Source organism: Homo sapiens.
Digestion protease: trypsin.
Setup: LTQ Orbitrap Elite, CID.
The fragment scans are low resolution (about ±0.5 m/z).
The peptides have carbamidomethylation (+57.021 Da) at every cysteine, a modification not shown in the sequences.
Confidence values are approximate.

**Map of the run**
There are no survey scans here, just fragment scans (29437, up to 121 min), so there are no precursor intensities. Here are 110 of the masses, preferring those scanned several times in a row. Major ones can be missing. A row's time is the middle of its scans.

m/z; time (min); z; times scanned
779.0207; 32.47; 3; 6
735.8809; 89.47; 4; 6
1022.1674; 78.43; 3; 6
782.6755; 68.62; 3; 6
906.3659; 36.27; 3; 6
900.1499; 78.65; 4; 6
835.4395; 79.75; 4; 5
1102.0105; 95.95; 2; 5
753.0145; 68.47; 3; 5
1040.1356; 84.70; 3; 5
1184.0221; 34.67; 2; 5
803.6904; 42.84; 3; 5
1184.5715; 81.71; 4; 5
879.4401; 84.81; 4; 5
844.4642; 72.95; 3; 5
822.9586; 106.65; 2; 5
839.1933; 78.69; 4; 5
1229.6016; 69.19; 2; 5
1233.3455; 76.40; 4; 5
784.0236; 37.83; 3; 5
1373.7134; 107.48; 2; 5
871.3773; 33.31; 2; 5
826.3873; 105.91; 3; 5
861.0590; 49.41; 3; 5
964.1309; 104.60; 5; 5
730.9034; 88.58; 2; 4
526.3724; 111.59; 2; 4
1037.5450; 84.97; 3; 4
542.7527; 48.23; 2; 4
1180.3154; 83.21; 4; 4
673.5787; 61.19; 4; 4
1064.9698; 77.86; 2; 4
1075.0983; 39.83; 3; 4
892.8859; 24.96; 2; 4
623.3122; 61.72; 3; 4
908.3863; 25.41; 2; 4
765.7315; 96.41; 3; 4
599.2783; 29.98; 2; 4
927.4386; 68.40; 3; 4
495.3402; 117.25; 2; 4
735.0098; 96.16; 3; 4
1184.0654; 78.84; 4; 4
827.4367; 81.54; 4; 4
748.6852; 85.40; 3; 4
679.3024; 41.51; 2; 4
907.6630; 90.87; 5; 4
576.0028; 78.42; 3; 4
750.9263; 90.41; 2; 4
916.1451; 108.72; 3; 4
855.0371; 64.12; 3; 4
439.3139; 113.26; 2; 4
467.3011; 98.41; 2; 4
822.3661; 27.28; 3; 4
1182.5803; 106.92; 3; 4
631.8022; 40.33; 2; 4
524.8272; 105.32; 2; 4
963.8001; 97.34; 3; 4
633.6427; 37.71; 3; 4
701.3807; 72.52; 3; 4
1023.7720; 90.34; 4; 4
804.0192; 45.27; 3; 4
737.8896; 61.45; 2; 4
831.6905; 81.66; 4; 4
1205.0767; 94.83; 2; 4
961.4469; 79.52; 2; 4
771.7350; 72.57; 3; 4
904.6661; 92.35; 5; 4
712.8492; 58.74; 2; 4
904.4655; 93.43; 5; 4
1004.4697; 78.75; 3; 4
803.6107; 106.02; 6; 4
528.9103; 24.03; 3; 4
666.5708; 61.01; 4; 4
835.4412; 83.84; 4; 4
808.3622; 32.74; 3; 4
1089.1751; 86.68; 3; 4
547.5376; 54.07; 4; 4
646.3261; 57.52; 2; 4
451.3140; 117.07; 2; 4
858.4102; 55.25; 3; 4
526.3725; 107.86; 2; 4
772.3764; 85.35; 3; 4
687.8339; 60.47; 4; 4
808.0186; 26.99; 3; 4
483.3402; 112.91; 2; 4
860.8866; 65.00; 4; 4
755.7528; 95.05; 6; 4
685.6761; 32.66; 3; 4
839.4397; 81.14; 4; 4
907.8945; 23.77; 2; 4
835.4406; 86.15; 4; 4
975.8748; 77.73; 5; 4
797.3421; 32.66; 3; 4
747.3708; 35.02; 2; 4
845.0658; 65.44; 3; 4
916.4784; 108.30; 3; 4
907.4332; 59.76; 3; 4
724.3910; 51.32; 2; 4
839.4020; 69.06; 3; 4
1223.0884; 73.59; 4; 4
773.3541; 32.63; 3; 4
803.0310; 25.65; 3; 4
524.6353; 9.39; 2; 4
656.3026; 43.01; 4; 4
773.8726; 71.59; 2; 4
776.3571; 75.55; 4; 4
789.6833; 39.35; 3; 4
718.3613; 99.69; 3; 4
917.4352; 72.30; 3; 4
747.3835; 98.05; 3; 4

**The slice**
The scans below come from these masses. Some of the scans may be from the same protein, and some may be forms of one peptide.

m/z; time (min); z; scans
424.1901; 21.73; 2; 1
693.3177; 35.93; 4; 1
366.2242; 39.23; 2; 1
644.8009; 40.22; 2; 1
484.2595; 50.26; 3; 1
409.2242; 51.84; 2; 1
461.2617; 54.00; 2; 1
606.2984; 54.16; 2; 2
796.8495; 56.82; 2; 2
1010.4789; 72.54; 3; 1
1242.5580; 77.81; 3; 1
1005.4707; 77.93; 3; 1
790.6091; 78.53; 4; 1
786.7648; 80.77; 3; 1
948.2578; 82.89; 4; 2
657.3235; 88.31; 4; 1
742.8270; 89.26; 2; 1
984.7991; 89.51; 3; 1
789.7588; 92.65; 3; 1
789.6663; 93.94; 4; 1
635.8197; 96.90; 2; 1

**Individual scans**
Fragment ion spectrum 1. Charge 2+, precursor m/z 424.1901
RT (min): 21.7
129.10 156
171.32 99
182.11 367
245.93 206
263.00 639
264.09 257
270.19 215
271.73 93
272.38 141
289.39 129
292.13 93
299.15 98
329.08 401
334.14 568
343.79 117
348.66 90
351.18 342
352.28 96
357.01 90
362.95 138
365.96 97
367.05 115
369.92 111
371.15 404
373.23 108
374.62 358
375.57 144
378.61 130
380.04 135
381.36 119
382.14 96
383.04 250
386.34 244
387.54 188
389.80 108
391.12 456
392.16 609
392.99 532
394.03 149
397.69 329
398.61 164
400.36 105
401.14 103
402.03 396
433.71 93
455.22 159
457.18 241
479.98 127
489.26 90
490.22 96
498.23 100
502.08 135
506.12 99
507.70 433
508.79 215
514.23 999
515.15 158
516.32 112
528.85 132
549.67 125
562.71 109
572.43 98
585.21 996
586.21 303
Best hit: DM(+15.99)AGGAGPR 99%
Peak assignments: 263.00 b2+; 329.08 y3+; 334.14 b3+; 391.12 b4+; 457.18 y5+; 514.23 y6+; 515.15 y6+ 13C; 585.21 y7+; 586.21 y7+ 13C

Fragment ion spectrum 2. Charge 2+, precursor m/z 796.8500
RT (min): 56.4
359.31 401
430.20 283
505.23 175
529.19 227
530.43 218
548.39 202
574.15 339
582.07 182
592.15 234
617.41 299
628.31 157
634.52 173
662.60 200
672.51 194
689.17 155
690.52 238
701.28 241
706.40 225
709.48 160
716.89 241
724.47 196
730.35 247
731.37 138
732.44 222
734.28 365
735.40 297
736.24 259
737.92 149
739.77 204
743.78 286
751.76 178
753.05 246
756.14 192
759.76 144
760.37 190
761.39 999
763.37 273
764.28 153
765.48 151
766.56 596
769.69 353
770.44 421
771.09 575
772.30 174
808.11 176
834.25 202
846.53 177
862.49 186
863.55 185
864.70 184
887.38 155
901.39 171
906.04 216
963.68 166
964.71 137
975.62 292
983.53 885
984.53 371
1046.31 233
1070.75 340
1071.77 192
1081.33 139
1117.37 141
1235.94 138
Best hit: EM(+15.99)DMSPEEVVASPR 60%; EMDM(+15.99)SPEEVVASPR 40%
The doubt is over which residue is modified.
Peak assignments, taking the likeliest candidate: 359.31 y3+; 430.20 y4+; 505.23 b4-H2O+; 529.19 y5+; 592.15 b5-H2O+; 628.31 y6+; 689.17 b6-H2O+; 732.44 y13++; 983.53 y9+; 984.53 y9+ 13C; 1070.75 y10+; 1071.77 y10+ 13C

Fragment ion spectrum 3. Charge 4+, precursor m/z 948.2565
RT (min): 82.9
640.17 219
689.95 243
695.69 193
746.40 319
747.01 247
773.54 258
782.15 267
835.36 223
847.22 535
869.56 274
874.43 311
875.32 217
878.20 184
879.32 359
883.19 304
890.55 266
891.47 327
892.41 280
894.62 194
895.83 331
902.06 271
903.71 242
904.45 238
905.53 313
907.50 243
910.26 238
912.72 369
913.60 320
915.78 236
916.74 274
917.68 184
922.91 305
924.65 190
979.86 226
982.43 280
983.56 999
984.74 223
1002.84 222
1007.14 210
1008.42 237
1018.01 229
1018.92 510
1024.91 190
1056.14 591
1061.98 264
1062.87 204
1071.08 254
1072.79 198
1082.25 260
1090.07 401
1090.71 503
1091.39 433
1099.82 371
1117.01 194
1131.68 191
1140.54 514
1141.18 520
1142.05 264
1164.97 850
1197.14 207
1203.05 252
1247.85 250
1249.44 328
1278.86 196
Best hit: IANPVEGSSGR(+0.98)QVTITGSAASISLAQYLINARLSSEK 30%; IANPVEGSSGRQVTITGSAASISLAQYLINARLSSEK as its M+1 isotope 20%; IAN(+0.98)PVEGSSGRQVTITGSAASISLAQYLINARLSSEK 10%; IANPVEGSSGRQ(+0.98)VTITGSAASISLAQYLINARLSSEK 10%
Peak assignments, taking the likeliest candidate: 903.71 y16++; 904.45 y8+; 1018.01 y19++; 1061.98 y20++; 1090.07 y21++; 1140.54 y22++; 1164.97 y34+++; 1197.14 y23++; 1247.85 y24++; 1249.44 b26++

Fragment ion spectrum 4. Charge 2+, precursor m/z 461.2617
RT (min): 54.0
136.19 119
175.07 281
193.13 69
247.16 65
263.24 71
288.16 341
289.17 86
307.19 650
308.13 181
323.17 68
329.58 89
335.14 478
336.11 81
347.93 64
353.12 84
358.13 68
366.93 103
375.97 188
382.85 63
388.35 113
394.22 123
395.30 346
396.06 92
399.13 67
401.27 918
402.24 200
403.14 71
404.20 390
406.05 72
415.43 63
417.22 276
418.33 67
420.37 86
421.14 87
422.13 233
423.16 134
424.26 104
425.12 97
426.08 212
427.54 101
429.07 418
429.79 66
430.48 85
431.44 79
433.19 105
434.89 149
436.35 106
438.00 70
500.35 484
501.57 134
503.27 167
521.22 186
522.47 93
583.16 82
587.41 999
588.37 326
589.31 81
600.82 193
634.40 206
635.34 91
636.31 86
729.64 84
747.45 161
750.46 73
Best hit: GGGYSVLIR 99%
Peak assignments: 136.19 Imm-Y; 175.07 y1+; 288.16 y2+; 335.14 b4+; 375.97 y6++; 401.27 y3+; 402.24 y3+ 13C; 404.20 y7++; 422.13 b5+; 500.35 y4+; 503.27 b6-H2O+; 521.22 b6+; 587.41 y5+; 588.37 y5+ 13C; 634.40 b7+; 635.34 b7+ 13C; 747.45 b8+; 750.46 y6+

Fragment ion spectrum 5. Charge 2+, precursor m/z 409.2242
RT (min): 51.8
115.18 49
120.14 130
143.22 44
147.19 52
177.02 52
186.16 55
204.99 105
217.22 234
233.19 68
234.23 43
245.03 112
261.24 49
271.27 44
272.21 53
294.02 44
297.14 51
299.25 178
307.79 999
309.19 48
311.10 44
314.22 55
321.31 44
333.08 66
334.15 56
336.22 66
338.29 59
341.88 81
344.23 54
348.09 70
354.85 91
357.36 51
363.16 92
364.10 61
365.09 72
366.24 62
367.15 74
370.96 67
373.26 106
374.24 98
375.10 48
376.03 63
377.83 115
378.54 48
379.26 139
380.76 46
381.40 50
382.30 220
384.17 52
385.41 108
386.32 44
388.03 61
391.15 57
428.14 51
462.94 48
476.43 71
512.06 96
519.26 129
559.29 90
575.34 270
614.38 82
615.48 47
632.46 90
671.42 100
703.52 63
Best hit: (+43.01)-AALEGVSK 85%
Peak assignments: 115.18 b1+; 147.19 y1+; 186.16 b2+; 217.22 y2-NH3+; 271.27 a3+; 299.25 b3+; 307.79 y6-H2O++; 373.26 y4-NH3+; 428.14 b4+; 519.26 y5+; 614.38 y6-H2O+; 632.46 y6+; 671.42 b7+; 703.52 y7+

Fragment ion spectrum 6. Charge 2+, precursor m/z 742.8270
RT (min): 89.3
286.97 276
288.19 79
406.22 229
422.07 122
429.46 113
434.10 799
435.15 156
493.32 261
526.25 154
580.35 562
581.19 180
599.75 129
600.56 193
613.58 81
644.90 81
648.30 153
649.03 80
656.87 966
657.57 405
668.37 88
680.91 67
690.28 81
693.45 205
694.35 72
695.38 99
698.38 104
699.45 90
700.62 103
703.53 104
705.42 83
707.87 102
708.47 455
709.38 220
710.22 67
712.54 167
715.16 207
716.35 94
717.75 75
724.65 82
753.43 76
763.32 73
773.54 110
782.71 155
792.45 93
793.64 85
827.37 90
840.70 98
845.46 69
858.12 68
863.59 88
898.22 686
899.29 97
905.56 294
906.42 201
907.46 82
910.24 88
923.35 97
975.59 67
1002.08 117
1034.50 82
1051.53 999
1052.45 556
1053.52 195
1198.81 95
Best hit: (+43.01)-ENFPNFLSACDK 85%
Peak assignments: 406.22 a3+; 434.10 b3+; 435.15 b3+ 13C; 493.32 y4+; 580.35 y5+; 581.19 y5+ 13C; 656.87 y11++; 693.45 y6+; 694.35 y6+ 13C; 792.45 b6+; 905.56 b7+; 906.42 b7+ 13C; 975.59 b8-NH3+; 1051.53 y9+; 1052.45 y9+ 13C

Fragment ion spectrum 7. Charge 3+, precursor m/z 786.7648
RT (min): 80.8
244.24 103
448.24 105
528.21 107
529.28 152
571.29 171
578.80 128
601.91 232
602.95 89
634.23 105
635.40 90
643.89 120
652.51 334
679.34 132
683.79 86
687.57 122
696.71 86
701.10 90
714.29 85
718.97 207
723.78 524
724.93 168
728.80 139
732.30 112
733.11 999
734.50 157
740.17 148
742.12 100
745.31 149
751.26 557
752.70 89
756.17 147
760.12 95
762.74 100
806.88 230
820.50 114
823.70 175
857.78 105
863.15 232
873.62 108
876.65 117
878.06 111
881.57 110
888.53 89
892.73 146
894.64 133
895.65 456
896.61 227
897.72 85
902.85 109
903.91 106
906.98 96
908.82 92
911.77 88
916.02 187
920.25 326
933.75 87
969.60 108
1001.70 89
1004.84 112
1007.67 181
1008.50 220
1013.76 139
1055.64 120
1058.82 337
Best hit: GGGYSVLIREGLTCPVGIALTPK 90%
Peak assignments: 244.24 y2+; 529.28 y5+; 578.80 y11++; 601.91 b12++; 634.23 b7+; 652.51 b13++; 732.30 b14++; 863.15 y16++; 895.65 y9+; 896.61 y9+ 13C; 1007.67 b20++; 1055.64 y10+

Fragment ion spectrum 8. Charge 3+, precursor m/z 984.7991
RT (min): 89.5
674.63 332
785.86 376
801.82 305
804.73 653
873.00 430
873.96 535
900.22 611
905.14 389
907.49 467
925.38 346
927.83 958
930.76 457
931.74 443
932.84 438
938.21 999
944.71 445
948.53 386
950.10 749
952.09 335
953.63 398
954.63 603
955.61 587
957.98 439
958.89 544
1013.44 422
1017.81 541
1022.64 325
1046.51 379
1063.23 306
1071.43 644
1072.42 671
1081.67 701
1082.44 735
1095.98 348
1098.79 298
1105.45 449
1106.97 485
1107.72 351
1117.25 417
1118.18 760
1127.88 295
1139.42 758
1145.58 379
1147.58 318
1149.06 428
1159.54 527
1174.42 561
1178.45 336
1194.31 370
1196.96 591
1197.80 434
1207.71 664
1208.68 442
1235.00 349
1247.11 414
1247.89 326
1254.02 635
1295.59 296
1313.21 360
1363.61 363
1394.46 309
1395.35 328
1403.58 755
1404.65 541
Best hit: SCVLFNCAALASQIAAEQNLDNDEGLK as its M+1 isotope 15%; SCVLFN(+0.98)CAALASQIAAEQNLDNDEGLK 15%
The extra dalton could be deamidation or an isotope peak.
Peak assignments, taking the likeliest candidate: 873.00 y16++; 1081.67 b20++; 1145.58 y10+; 1207.71 b11+; 1208.68 b11+ 13C

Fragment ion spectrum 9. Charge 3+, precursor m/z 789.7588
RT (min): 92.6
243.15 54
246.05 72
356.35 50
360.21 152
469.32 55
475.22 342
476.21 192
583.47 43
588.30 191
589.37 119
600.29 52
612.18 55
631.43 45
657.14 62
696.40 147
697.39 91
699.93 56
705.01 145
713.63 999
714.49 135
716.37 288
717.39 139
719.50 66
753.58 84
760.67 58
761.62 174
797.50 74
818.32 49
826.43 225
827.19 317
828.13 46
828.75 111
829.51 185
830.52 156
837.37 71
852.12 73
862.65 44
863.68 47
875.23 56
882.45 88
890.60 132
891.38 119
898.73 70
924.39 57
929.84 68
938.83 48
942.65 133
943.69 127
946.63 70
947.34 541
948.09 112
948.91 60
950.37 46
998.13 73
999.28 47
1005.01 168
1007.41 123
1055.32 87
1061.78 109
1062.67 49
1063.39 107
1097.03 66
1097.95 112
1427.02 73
Best hit: NQILNLTTDNANILLQIDNAR 99%
Peak assignments: 243.15 b2+; 246.05 y2+; 360.21 y3+; 469.32 b4+; 475.22 y4+; 588.30 y5+; 696.40 b6+; 713.63 b13++; 716.37 y6+; 717.39 y6+ 13C; 797.50 b7+; 826.43 b15++; 829.51 y7+; 890.60 b16++; 942.65 y8+; 947.34 b17++; 1005.01 b18++; 1061.78 b19++; 1063.39 y19++; 1097.03 b20++

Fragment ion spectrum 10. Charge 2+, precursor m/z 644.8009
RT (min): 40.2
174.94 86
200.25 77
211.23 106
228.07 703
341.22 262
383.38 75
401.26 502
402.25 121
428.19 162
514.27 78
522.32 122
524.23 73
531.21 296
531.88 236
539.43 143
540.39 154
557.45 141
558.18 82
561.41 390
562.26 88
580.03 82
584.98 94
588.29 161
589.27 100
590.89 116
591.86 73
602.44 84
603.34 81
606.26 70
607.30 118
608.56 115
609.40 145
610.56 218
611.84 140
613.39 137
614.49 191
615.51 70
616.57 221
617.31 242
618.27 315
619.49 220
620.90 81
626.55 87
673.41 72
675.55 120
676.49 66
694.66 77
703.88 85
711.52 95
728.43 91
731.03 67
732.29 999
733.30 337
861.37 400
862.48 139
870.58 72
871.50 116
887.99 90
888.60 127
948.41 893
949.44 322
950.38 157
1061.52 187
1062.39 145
Best hit: INISEGNCPER 99%
Peak assignments: 200.25 a2+; 228.07 b2+; 341.22 b3+; 401.26 y3+; 402.25 y3+ 13C; 428.19 b4+; 557.45 b5+; 561.41 y4+; 562.26 y4+ 13C; 588.29 y10++; 728.43 b7+; 732.29 y6+; 733.30 y6+ 13C; 861.37 y7+; 862.48 y7+ 13C; 870.58 b8-H2O+; 948.41 y8+; 949.44 y8+ 13C; 1061.52 y9+; 1062.39 y9+ 13C

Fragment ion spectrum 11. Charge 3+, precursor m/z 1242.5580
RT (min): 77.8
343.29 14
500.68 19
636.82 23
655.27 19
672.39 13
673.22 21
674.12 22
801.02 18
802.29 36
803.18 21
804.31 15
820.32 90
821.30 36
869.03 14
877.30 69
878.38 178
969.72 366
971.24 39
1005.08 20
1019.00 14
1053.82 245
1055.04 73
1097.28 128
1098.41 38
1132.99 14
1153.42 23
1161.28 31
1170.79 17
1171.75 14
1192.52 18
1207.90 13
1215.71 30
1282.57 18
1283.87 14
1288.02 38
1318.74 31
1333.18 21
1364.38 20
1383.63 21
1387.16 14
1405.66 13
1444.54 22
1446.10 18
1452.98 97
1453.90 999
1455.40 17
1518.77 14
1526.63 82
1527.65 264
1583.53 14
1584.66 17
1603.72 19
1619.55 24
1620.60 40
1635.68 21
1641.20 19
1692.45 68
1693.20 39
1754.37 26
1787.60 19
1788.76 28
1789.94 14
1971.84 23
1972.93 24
Best hit: DTLDDLFPN(+0.98)EDEQSPAPSPGGGDVSGQHGGYEIPAR 30%; DTLDDLFPNEDEQSPAPSPGGGDVSGQ(+0.98)HGGYEIPAR 30%; DTLDDLFPNEDEQ(+0.98)SPAPSPGGGDVSGQHGGYEIPAR 15%
The doubt is over which residue is modified.
Peak assignments, taking the likeliest candidate: 673.22 b6+; 802.29 b7-H2O+; 803.18 b7-H2O+ 13C; 820.32 b7+; 821.30 b7+ 13C; 877.30 y18++; 969.72 y20++ or y29+++; 1053.82 y22++; 1097.28 y23++; 1364.38 b27++; 1444.54 y29-H2O++; 1453.90 y29++; 1527.65 y30++; 1620.60 b14+; 1635.68 b32++; 1692.45 b33++; 1788.76 b16+; 1789.94 b16+ 13C

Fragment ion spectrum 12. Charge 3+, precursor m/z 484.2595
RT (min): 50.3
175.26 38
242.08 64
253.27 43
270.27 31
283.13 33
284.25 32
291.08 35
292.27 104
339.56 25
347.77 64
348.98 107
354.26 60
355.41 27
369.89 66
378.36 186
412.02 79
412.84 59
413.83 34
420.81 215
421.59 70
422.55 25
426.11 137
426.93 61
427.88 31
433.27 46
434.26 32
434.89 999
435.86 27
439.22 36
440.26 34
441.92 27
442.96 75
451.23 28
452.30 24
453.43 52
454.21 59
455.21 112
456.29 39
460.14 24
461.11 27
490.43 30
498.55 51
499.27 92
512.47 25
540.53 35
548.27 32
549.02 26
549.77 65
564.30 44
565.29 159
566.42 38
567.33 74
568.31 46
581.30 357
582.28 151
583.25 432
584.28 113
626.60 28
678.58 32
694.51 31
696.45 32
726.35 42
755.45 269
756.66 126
Best hit: (-17.03)-QNGSGRIRQAAGPR 60%
Peak assignments: 292.27 b6++; 348.98 b7++; 378.36 y7++; 434.89 y8++; 565.29 b6-H2O+; 566.42 b6-H2O+ 13C; 581.30 y6-H2O+ or b12-H2O++; 583.25 b6+; 584.28 b6+ 13C; 755.45 y7+

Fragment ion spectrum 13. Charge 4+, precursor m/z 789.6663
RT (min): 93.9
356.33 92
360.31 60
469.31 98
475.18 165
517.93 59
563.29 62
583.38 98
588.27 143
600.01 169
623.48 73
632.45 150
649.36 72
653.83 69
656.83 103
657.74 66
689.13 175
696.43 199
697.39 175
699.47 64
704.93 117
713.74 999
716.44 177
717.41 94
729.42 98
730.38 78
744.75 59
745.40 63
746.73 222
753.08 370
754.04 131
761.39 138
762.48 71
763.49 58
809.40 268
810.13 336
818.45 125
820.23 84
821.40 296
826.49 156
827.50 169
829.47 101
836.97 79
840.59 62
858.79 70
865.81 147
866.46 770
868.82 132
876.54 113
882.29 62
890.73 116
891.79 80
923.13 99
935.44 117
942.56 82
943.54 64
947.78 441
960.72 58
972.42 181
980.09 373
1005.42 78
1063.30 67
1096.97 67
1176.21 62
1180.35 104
Against scan 9, this peptide measures about 788.38 Da heavier. Recurring here: that scan's b4+, b6+, b15++ and b16++.
Best hit: NQILNLTTDNANILLQIDNARLAADDFR 90%
Peak assignments: 356.33 b3+; 469.31 b4+; 517.93 y9++; 583.38 b5+; 632.45 y11++; 689.13 y12++; 696.43 b6+; 753.08 y13++; 809.40 y14++; 826.49 b15++; 866.46 y15++; 890.73 b16++; 1180.35 y21++

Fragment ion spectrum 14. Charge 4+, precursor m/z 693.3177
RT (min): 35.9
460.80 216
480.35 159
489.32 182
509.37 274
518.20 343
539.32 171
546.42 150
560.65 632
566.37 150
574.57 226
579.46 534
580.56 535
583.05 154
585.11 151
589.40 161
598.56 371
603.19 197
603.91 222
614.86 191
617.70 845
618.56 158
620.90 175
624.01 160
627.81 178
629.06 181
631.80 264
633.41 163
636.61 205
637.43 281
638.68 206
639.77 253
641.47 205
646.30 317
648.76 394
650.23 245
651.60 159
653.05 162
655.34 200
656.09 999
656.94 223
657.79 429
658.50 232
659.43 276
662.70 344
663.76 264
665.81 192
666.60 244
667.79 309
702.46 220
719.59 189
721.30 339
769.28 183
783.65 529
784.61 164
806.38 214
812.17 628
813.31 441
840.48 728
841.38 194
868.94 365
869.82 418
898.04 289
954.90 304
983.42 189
Best hit: HYSSSR(+0.98)SGGGGGGGGCGGGGGVSSLRISSSK 40%
Peak assignments: 460.80 b9++; 489.32 b10++; 546.42 b12++; 631.80 b15++; 783.65 y17++; 806.38 b7+; 812.17 y18++; 840.48 y19++; 868.94 y20++; 954.90 y23++

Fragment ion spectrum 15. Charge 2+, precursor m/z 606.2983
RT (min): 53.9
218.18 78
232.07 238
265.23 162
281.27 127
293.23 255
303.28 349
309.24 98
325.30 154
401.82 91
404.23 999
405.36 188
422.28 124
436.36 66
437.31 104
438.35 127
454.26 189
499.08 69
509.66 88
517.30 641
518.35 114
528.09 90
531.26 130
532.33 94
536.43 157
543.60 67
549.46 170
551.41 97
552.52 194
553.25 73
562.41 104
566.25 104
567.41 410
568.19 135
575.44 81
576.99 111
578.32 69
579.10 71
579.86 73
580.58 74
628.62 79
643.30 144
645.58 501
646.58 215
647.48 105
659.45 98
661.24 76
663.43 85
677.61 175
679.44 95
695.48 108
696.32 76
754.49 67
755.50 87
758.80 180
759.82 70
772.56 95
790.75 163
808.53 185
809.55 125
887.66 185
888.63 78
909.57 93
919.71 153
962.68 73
Best hit: (+43.01)-KMVDQLFCK 45%
Peak assignments: 303.28 b2+; 436.36 y3-H2O+; 437.31 y3-NH3+; 454.26 y3+; 517.30 b4+; 518.35 b4+ 13C; 567.41 y4+; 645.58 b5+; 646.58 b5+ 13C; 695.48 y5+; 909.57 y7+

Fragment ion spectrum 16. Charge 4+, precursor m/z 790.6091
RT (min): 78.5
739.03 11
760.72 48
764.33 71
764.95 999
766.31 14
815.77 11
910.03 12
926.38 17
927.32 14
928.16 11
Best hit: THSVNPEDRFCLSSPTEALKM(+15.99)GYTDCK 60%
Peak assignments: 760.72 y19+++

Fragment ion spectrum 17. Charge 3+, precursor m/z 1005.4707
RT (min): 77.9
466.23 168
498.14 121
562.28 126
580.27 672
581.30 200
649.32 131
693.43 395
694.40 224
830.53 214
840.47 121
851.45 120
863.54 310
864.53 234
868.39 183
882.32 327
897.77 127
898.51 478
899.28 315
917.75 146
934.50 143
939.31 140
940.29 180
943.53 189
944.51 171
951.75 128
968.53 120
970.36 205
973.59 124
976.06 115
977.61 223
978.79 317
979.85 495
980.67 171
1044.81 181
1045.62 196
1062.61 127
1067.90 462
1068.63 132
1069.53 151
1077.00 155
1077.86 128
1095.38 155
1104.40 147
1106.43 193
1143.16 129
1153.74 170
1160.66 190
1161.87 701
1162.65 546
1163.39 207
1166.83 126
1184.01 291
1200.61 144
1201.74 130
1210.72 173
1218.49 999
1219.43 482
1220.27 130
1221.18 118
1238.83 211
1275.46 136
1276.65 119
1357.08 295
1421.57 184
Best hit: unidentified

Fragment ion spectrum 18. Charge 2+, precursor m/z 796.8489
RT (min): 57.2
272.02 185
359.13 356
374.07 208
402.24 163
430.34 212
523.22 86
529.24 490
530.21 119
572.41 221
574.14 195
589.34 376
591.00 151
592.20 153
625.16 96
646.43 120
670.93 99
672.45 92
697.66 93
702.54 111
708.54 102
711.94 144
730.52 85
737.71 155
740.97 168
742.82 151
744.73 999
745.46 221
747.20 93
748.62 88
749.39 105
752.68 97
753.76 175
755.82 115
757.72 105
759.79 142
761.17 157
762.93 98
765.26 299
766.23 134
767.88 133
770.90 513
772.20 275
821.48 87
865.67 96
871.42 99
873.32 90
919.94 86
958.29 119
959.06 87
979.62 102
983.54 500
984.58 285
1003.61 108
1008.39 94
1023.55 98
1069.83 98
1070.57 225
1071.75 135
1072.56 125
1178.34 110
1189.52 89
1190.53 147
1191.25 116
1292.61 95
Best hit: EM(+15.99)DMSPEEVVASPR 80%; EMDM(+15.99)SPEEVVASPR 20%
The doubt is over which residue is modified.
Peak assignments, taking the likeliest candidate: 272.02 y2+; 359.13 y3+; 374.07 b3-H2O+; 430.34 y4+; 523.22 b4+; 529.24 y5+; 530.21 y5+ 13C; 592.20 b5-H2O+; 983.54 y9+; 984.58 y9+ 13C; 1070.57 y10+; 1071.75 y10+ 13C

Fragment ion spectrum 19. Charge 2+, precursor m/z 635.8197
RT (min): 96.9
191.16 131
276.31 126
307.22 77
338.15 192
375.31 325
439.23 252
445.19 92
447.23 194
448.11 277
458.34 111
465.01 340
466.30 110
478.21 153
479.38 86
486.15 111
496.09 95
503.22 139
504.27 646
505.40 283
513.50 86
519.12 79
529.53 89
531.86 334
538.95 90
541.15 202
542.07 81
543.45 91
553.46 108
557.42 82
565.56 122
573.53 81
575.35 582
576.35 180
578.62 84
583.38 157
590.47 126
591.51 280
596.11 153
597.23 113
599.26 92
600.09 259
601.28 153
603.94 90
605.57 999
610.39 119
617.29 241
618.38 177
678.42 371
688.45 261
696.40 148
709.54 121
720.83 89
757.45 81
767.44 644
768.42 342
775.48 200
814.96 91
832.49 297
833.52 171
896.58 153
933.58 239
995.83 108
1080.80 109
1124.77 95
Best hit: (+43.01)-FFTGSLAEVEK 90%
Peak assignments: 191.16 b1+; 276.31 y2+; 338.15 b2+; 375.31 y3+; 439.23 b3+; 478.21 b4-H2O+; 504.27 y4+; 505.40 y4+ 13C; 531.86 y10-H2O++; 575.35 y5+; 576.35 y5+ 13C; 583.38 b5+; 678.42 b6-H2O+; 688.45 y6+; 696.40 b6+; 757.45 y7-H2O+; 767.44 b7+; 768.42 b7+ 13C; 775.48 y7+; 832.49 y8+; 833.52 y8+ 13C; 896.58 b8+; 933.58 y9+

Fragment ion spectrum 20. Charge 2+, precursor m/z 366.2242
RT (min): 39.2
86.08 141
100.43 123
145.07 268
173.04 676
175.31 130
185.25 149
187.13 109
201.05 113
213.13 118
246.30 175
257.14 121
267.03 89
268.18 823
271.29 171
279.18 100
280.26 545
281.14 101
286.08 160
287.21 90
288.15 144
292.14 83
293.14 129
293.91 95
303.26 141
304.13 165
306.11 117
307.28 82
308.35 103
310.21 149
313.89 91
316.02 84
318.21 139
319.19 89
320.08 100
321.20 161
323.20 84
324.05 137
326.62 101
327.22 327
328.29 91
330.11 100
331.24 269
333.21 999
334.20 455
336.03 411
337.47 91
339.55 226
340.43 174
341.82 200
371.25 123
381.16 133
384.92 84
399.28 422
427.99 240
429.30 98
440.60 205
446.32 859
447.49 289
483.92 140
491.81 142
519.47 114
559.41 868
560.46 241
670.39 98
Best hit: ATLLSAR 99%
Peak assignments: 86.08 Imm-L/I; 145.07 a2+; 173.04 b2+; 246.30 y2+; 268.18 b3-H2O+; 280.26 y5++; 333.21 y3+; 399.28 b4+; 429.30 y4-NH3+; 446.32 y4+; 447.49 y4+ 13C; 559.41 y5+; 560.46 y5+ 13C

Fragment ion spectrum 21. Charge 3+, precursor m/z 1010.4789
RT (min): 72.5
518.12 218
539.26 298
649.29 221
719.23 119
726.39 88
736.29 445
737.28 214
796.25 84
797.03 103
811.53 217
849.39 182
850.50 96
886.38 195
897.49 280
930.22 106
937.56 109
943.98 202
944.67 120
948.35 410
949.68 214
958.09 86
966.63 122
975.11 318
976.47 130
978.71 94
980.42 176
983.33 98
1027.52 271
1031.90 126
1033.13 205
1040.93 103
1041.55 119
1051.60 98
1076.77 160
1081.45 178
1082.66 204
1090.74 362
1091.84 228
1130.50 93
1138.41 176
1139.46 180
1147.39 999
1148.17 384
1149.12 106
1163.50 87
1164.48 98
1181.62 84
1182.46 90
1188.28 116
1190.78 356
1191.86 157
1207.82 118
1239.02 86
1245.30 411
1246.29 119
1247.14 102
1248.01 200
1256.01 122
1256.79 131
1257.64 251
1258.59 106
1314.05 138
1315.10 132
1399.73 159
Best hit: HLNEEELGQLQTQASDTSVVLSMDNNR as its M+1 isotope 60%; HLN(+0.98)EEELGQLQTQASDTSVVLSMDNNR 10%; HLNEEELGQ(+0.98)LQTQASDTSVVLSMDNNR 10%
Peak assignments, taking the likeliest candidate: 518.12 y4+; 649.29 y5+; 719.23 y6-NH3+ or y13++; 736.29 y6+; 737.28 y6+ 13C; 849.39 y7+; 850.50 y7+ 13C; 897.49 b16++; 948.35 y8+ or b17++; 1040.93 b19++; 1082.66 y20++; 1090.74 b20++; 1147.39 b21++; 1163.50 b10+; 1190.78 b22++; 1256.01 b23++

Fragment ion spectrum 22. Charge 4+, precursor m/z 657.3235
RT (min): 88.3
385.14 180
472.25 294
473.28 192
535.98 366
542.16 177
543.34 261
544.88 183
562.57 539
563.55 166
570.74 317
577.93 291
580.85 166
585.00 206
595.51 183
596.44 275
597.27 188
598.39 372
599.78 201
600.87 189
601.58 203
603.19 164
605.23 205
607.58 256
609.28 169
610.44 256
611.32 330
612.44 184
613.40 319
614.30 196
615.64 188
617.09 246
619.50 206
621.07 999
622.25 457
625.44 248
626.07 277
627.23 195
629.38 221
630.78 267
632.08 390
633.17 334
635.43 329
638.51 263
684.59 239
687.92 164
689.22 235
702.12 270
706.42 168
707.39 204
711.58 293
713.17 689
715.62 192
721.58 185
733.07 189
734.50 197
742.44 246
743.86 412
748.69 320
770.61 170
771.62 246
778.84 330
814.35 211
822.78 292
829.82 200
Best hit: QADVALLEETADEEEPELTASLPR 90%
Peak assignments: 385.14 y3+; 472.25 y4+; 543.34 y5+; 598.39 b6+; 711.58 b7+; 778.84 y14++

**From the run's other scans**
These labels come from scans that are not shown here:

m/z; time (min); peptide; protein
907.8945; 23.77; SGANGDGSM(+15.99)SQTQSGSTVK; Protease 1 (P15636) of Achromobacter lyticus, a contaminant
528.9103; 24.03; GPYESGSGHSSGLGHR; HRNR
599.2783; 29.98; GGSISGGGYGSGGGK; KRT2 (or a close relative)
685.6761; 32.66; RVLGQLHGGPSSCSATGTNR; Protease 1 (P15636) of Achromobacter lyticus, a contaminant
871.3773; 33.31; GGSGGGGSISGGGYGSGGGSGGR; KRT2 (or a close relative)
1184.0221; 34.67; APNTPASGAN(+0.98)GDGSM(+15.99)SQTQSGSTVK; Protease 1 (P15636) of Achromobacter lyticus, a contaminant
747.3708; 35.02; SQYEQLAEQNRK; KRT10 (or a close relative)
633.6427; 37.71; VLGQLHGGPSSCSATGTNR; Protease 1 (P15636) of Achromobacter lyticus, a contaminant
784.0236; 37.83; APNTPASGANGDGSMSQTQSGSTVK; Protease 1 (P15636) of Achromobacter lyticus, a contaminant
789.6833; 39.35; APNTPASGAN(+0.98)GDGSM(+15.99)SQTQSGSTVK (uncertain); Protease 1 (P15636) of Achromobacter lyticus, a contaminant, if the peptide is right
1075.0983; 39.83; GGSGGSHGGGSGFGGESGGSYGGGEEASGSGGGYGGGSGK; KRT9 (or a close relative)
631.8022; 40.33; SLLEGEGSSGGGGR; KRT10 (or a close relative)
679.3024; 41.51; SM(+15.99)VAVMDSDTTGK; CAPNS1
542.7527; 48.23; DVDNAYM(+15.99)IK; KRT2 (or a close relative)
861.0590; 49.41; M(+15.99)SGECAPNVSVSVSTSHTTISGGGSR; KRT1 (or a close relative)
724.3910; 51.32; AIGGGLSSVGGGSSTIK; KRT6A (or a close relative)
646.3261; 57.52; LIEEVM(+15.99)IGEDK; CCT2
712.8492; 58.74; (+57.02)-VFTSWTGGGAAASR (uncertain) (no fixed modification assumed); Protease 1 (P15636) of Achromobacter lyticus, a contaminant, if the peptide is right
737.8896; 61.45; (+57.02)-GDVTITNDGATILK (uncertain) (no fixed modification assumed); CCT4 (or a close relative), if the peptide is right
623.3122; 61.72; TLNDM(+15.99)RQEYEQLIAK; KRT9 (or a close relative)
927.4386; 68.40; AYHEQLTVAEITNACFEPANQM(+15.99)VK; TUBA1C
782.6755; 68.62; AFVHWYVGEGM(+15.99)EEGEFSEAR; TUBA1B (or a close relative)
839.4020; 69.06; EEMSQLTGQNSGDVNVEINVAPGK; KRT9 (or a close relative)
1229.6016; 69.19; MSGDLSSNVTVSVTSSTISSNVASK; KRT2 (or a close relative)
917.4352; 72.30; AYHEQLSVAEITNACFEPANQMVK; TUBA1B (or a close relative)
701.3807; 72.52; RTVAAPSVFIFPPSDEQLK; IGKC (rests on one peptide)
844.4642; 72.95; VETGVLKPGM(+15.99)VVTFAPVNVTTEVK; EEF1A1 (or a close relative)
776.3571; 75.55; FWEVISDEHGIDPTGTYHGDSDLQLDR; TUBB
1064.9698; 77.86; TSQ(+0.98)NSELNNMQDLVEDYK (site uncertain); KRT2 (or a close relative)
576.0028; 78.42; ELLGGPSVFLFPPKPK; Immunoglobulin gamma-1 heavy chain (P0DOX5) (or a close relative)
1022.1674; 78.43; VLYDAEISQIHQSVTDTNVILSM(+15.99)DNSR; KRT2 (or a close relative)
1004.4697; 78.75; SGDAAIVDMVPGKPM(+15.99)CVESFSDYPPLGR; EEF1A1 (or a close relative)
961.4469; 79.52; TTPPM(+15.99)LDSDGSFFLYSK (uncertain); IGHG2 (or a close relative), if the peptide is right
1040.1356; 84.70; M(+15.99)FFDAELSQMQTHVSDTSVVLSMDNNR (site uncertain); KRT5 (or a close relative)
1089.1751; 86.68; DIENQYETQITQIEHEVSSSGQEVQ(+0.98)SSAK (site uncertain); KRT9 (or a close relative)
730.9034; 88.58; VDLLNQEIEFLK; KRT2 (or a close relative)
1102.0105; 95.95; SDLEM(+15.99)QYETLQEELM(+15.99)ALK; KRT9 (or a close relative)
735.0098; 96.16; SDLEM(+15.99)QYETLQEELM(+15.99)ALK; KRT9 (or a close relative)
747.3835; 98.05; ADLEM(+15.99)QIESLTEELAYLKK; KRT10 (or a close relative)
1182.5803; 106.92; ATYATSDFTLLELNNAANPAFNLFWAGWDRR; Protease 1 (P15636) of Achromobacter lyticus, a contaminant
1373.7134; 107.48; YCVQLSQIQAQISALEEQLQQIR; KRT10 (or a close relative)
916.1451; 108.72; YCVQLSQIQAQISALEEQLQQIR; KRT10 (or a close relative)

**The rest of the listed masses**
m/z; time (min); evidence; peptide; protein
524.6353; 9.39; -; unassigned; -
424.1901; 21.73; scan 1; DM(+15.99)AGGAGPR; KLC2
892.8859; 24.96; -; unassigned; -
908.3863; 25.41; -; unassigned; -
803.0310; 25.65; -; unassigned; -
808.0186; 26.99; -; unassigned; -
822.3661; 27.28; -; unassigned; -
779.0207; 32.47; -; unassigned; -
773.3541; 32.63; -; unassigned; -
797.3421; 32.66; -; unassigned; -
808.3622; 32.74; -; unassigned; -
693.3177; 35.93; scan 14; HYSSSR(+0.98)SGGGGGGGGCGGGGGVSSLRISSSK (only a guess); KRT10 (or a close relative), if the peptide is right
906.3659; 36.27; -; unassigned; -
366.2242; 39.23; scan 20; ATLLSAR; UBR5
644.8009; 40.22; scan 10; INISEGNCPER; PCBP1 (or a close relative)
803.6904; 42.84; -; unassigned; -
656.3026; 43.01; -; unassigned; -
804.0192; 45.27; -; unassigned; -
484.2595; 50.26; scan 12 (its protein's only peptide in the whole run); (-17.03)-QNGSGRIRQAAGPR (uncertain); ELP4, if the peptide is right (rests on one peptide)
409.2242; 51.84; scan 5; (+43.01)-AALEGVSK; TRIM32
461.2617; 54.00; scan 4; GGGYSVLIR; TRIM32
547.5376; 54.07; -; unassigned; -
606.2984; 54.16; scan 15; (+43.01)-KMVDQLFCK (only a guess); GTF2I, if the peptide is right
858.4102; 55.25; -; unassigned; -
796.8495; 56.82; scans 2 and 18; EM(+15.99)DMSPEEVVASPR (site uncertain); TRIM32
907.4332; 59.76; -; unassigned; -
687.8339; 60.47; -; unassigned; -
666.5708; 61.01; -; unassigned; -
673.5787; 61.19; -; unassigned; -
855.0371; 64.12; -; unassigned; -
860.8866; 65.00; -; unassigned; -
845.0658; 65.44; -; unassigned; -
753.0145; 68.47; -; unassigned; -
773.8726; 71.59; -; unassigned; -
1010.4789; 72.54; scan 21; HLNEEELGQLQTQASDTSVVLSMDNNR as its M+1 isotope (uncertain); KRT78 (or a close relative), if the peptide is right
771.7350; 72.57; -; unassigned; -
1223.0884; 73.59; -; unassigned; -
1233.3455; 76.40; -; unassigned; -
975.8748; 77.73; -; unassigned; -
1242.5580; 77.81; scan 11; DTLDDLFPN(+0.98)EDEQSPAPSPGGGDVSGQHGGYEIPAR (only a guess); KLC2, if the peptide is right
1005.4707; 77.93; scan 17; unassigned; -
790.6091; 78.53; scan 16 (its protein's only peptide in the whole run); THSVNPEDRFCLSSPTEALKM(+15.99)GYTDCK (uncertain); ASXL2, if the peptide is right (rests on one peptide)
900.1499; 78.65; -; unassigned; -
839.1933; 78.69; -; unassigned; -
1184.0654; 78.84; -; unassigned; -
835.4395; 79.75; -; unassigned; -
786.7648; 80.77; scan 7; GGGYSVLIREGLTCPVGIALTPK; TRIM32
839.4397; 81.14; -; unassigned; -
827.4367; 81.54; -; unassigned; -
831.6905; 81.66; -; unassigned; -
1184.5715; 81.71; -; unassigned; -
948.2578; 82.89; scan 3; IANPVEGSSGR(+0.98)QVTITGSAASISLAQYLINARLSSEK (only a guess); PCBP1, if the peptide is right
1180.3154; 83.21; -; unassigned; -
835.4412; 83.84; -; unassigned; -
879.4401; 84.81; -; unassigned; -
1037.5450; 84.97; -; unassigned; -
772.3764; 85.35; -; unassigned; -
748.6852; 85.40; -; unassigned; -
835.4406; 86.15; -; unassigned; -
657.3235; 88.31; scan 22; QADVALLEETADEEEPELTASLPR; TRIM32
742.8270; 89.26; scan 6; (+43.01)-ENFPNFLSACDK; S100A7 (or a close relative)
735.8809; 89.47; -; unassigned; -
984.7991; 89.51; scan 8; SCVLFNCAALASQIAAEQNLDNDEGLK as its M+1 isotope (only a guess); PDCD6IP, if the peptide is right
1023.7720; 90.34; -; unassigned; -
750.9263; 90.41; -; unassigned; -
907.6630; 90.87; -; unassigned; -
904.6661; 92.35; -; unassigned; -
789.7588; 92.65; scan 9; NQILNLTTDNANILLQIDNAR; KRT10 (or a close relative)
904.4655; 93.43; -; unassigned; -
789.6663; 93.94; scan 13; NQILNLTTDNANILLQIDNARLAADDFR; KRT10 (or a close relative)
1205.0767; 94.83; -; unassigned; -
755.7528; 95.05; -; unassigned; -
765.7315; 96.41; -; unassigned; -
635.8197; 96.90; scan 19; (+43.01)-FFTGSLAEVEK; TRIM32
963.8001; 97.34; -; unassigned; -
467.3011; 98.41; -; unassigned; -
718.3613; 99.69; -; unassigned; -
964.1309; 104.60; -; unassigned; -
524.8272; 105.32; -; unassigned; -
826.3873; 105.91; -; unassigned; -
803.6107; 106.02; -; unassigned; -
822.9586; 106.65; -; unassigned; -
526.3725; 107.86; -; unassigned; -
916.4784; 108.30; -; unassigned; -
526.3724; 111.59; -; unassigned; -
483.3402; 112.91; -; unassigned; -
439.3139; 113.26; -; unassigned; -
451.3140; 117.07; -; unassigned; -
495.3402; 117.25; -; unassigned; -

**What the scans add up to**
- Scans 2, 4, 5, 7, 18, 19 and 22: 6 peptides of E3 ubiquitin-protein ligase TRIM32 (TRIM32, Q13049). These scans cover residues 168-175, 205-215, 248-271, 324-337 and 605-627 of its 653 residues.
- Scans 9 and 13: 2 peptides of Keratin, type I cytoskeletal 10 (KRT10, P13645). These scans cover residues 208-235 of its 584 residues. Scan 14 may belong here too.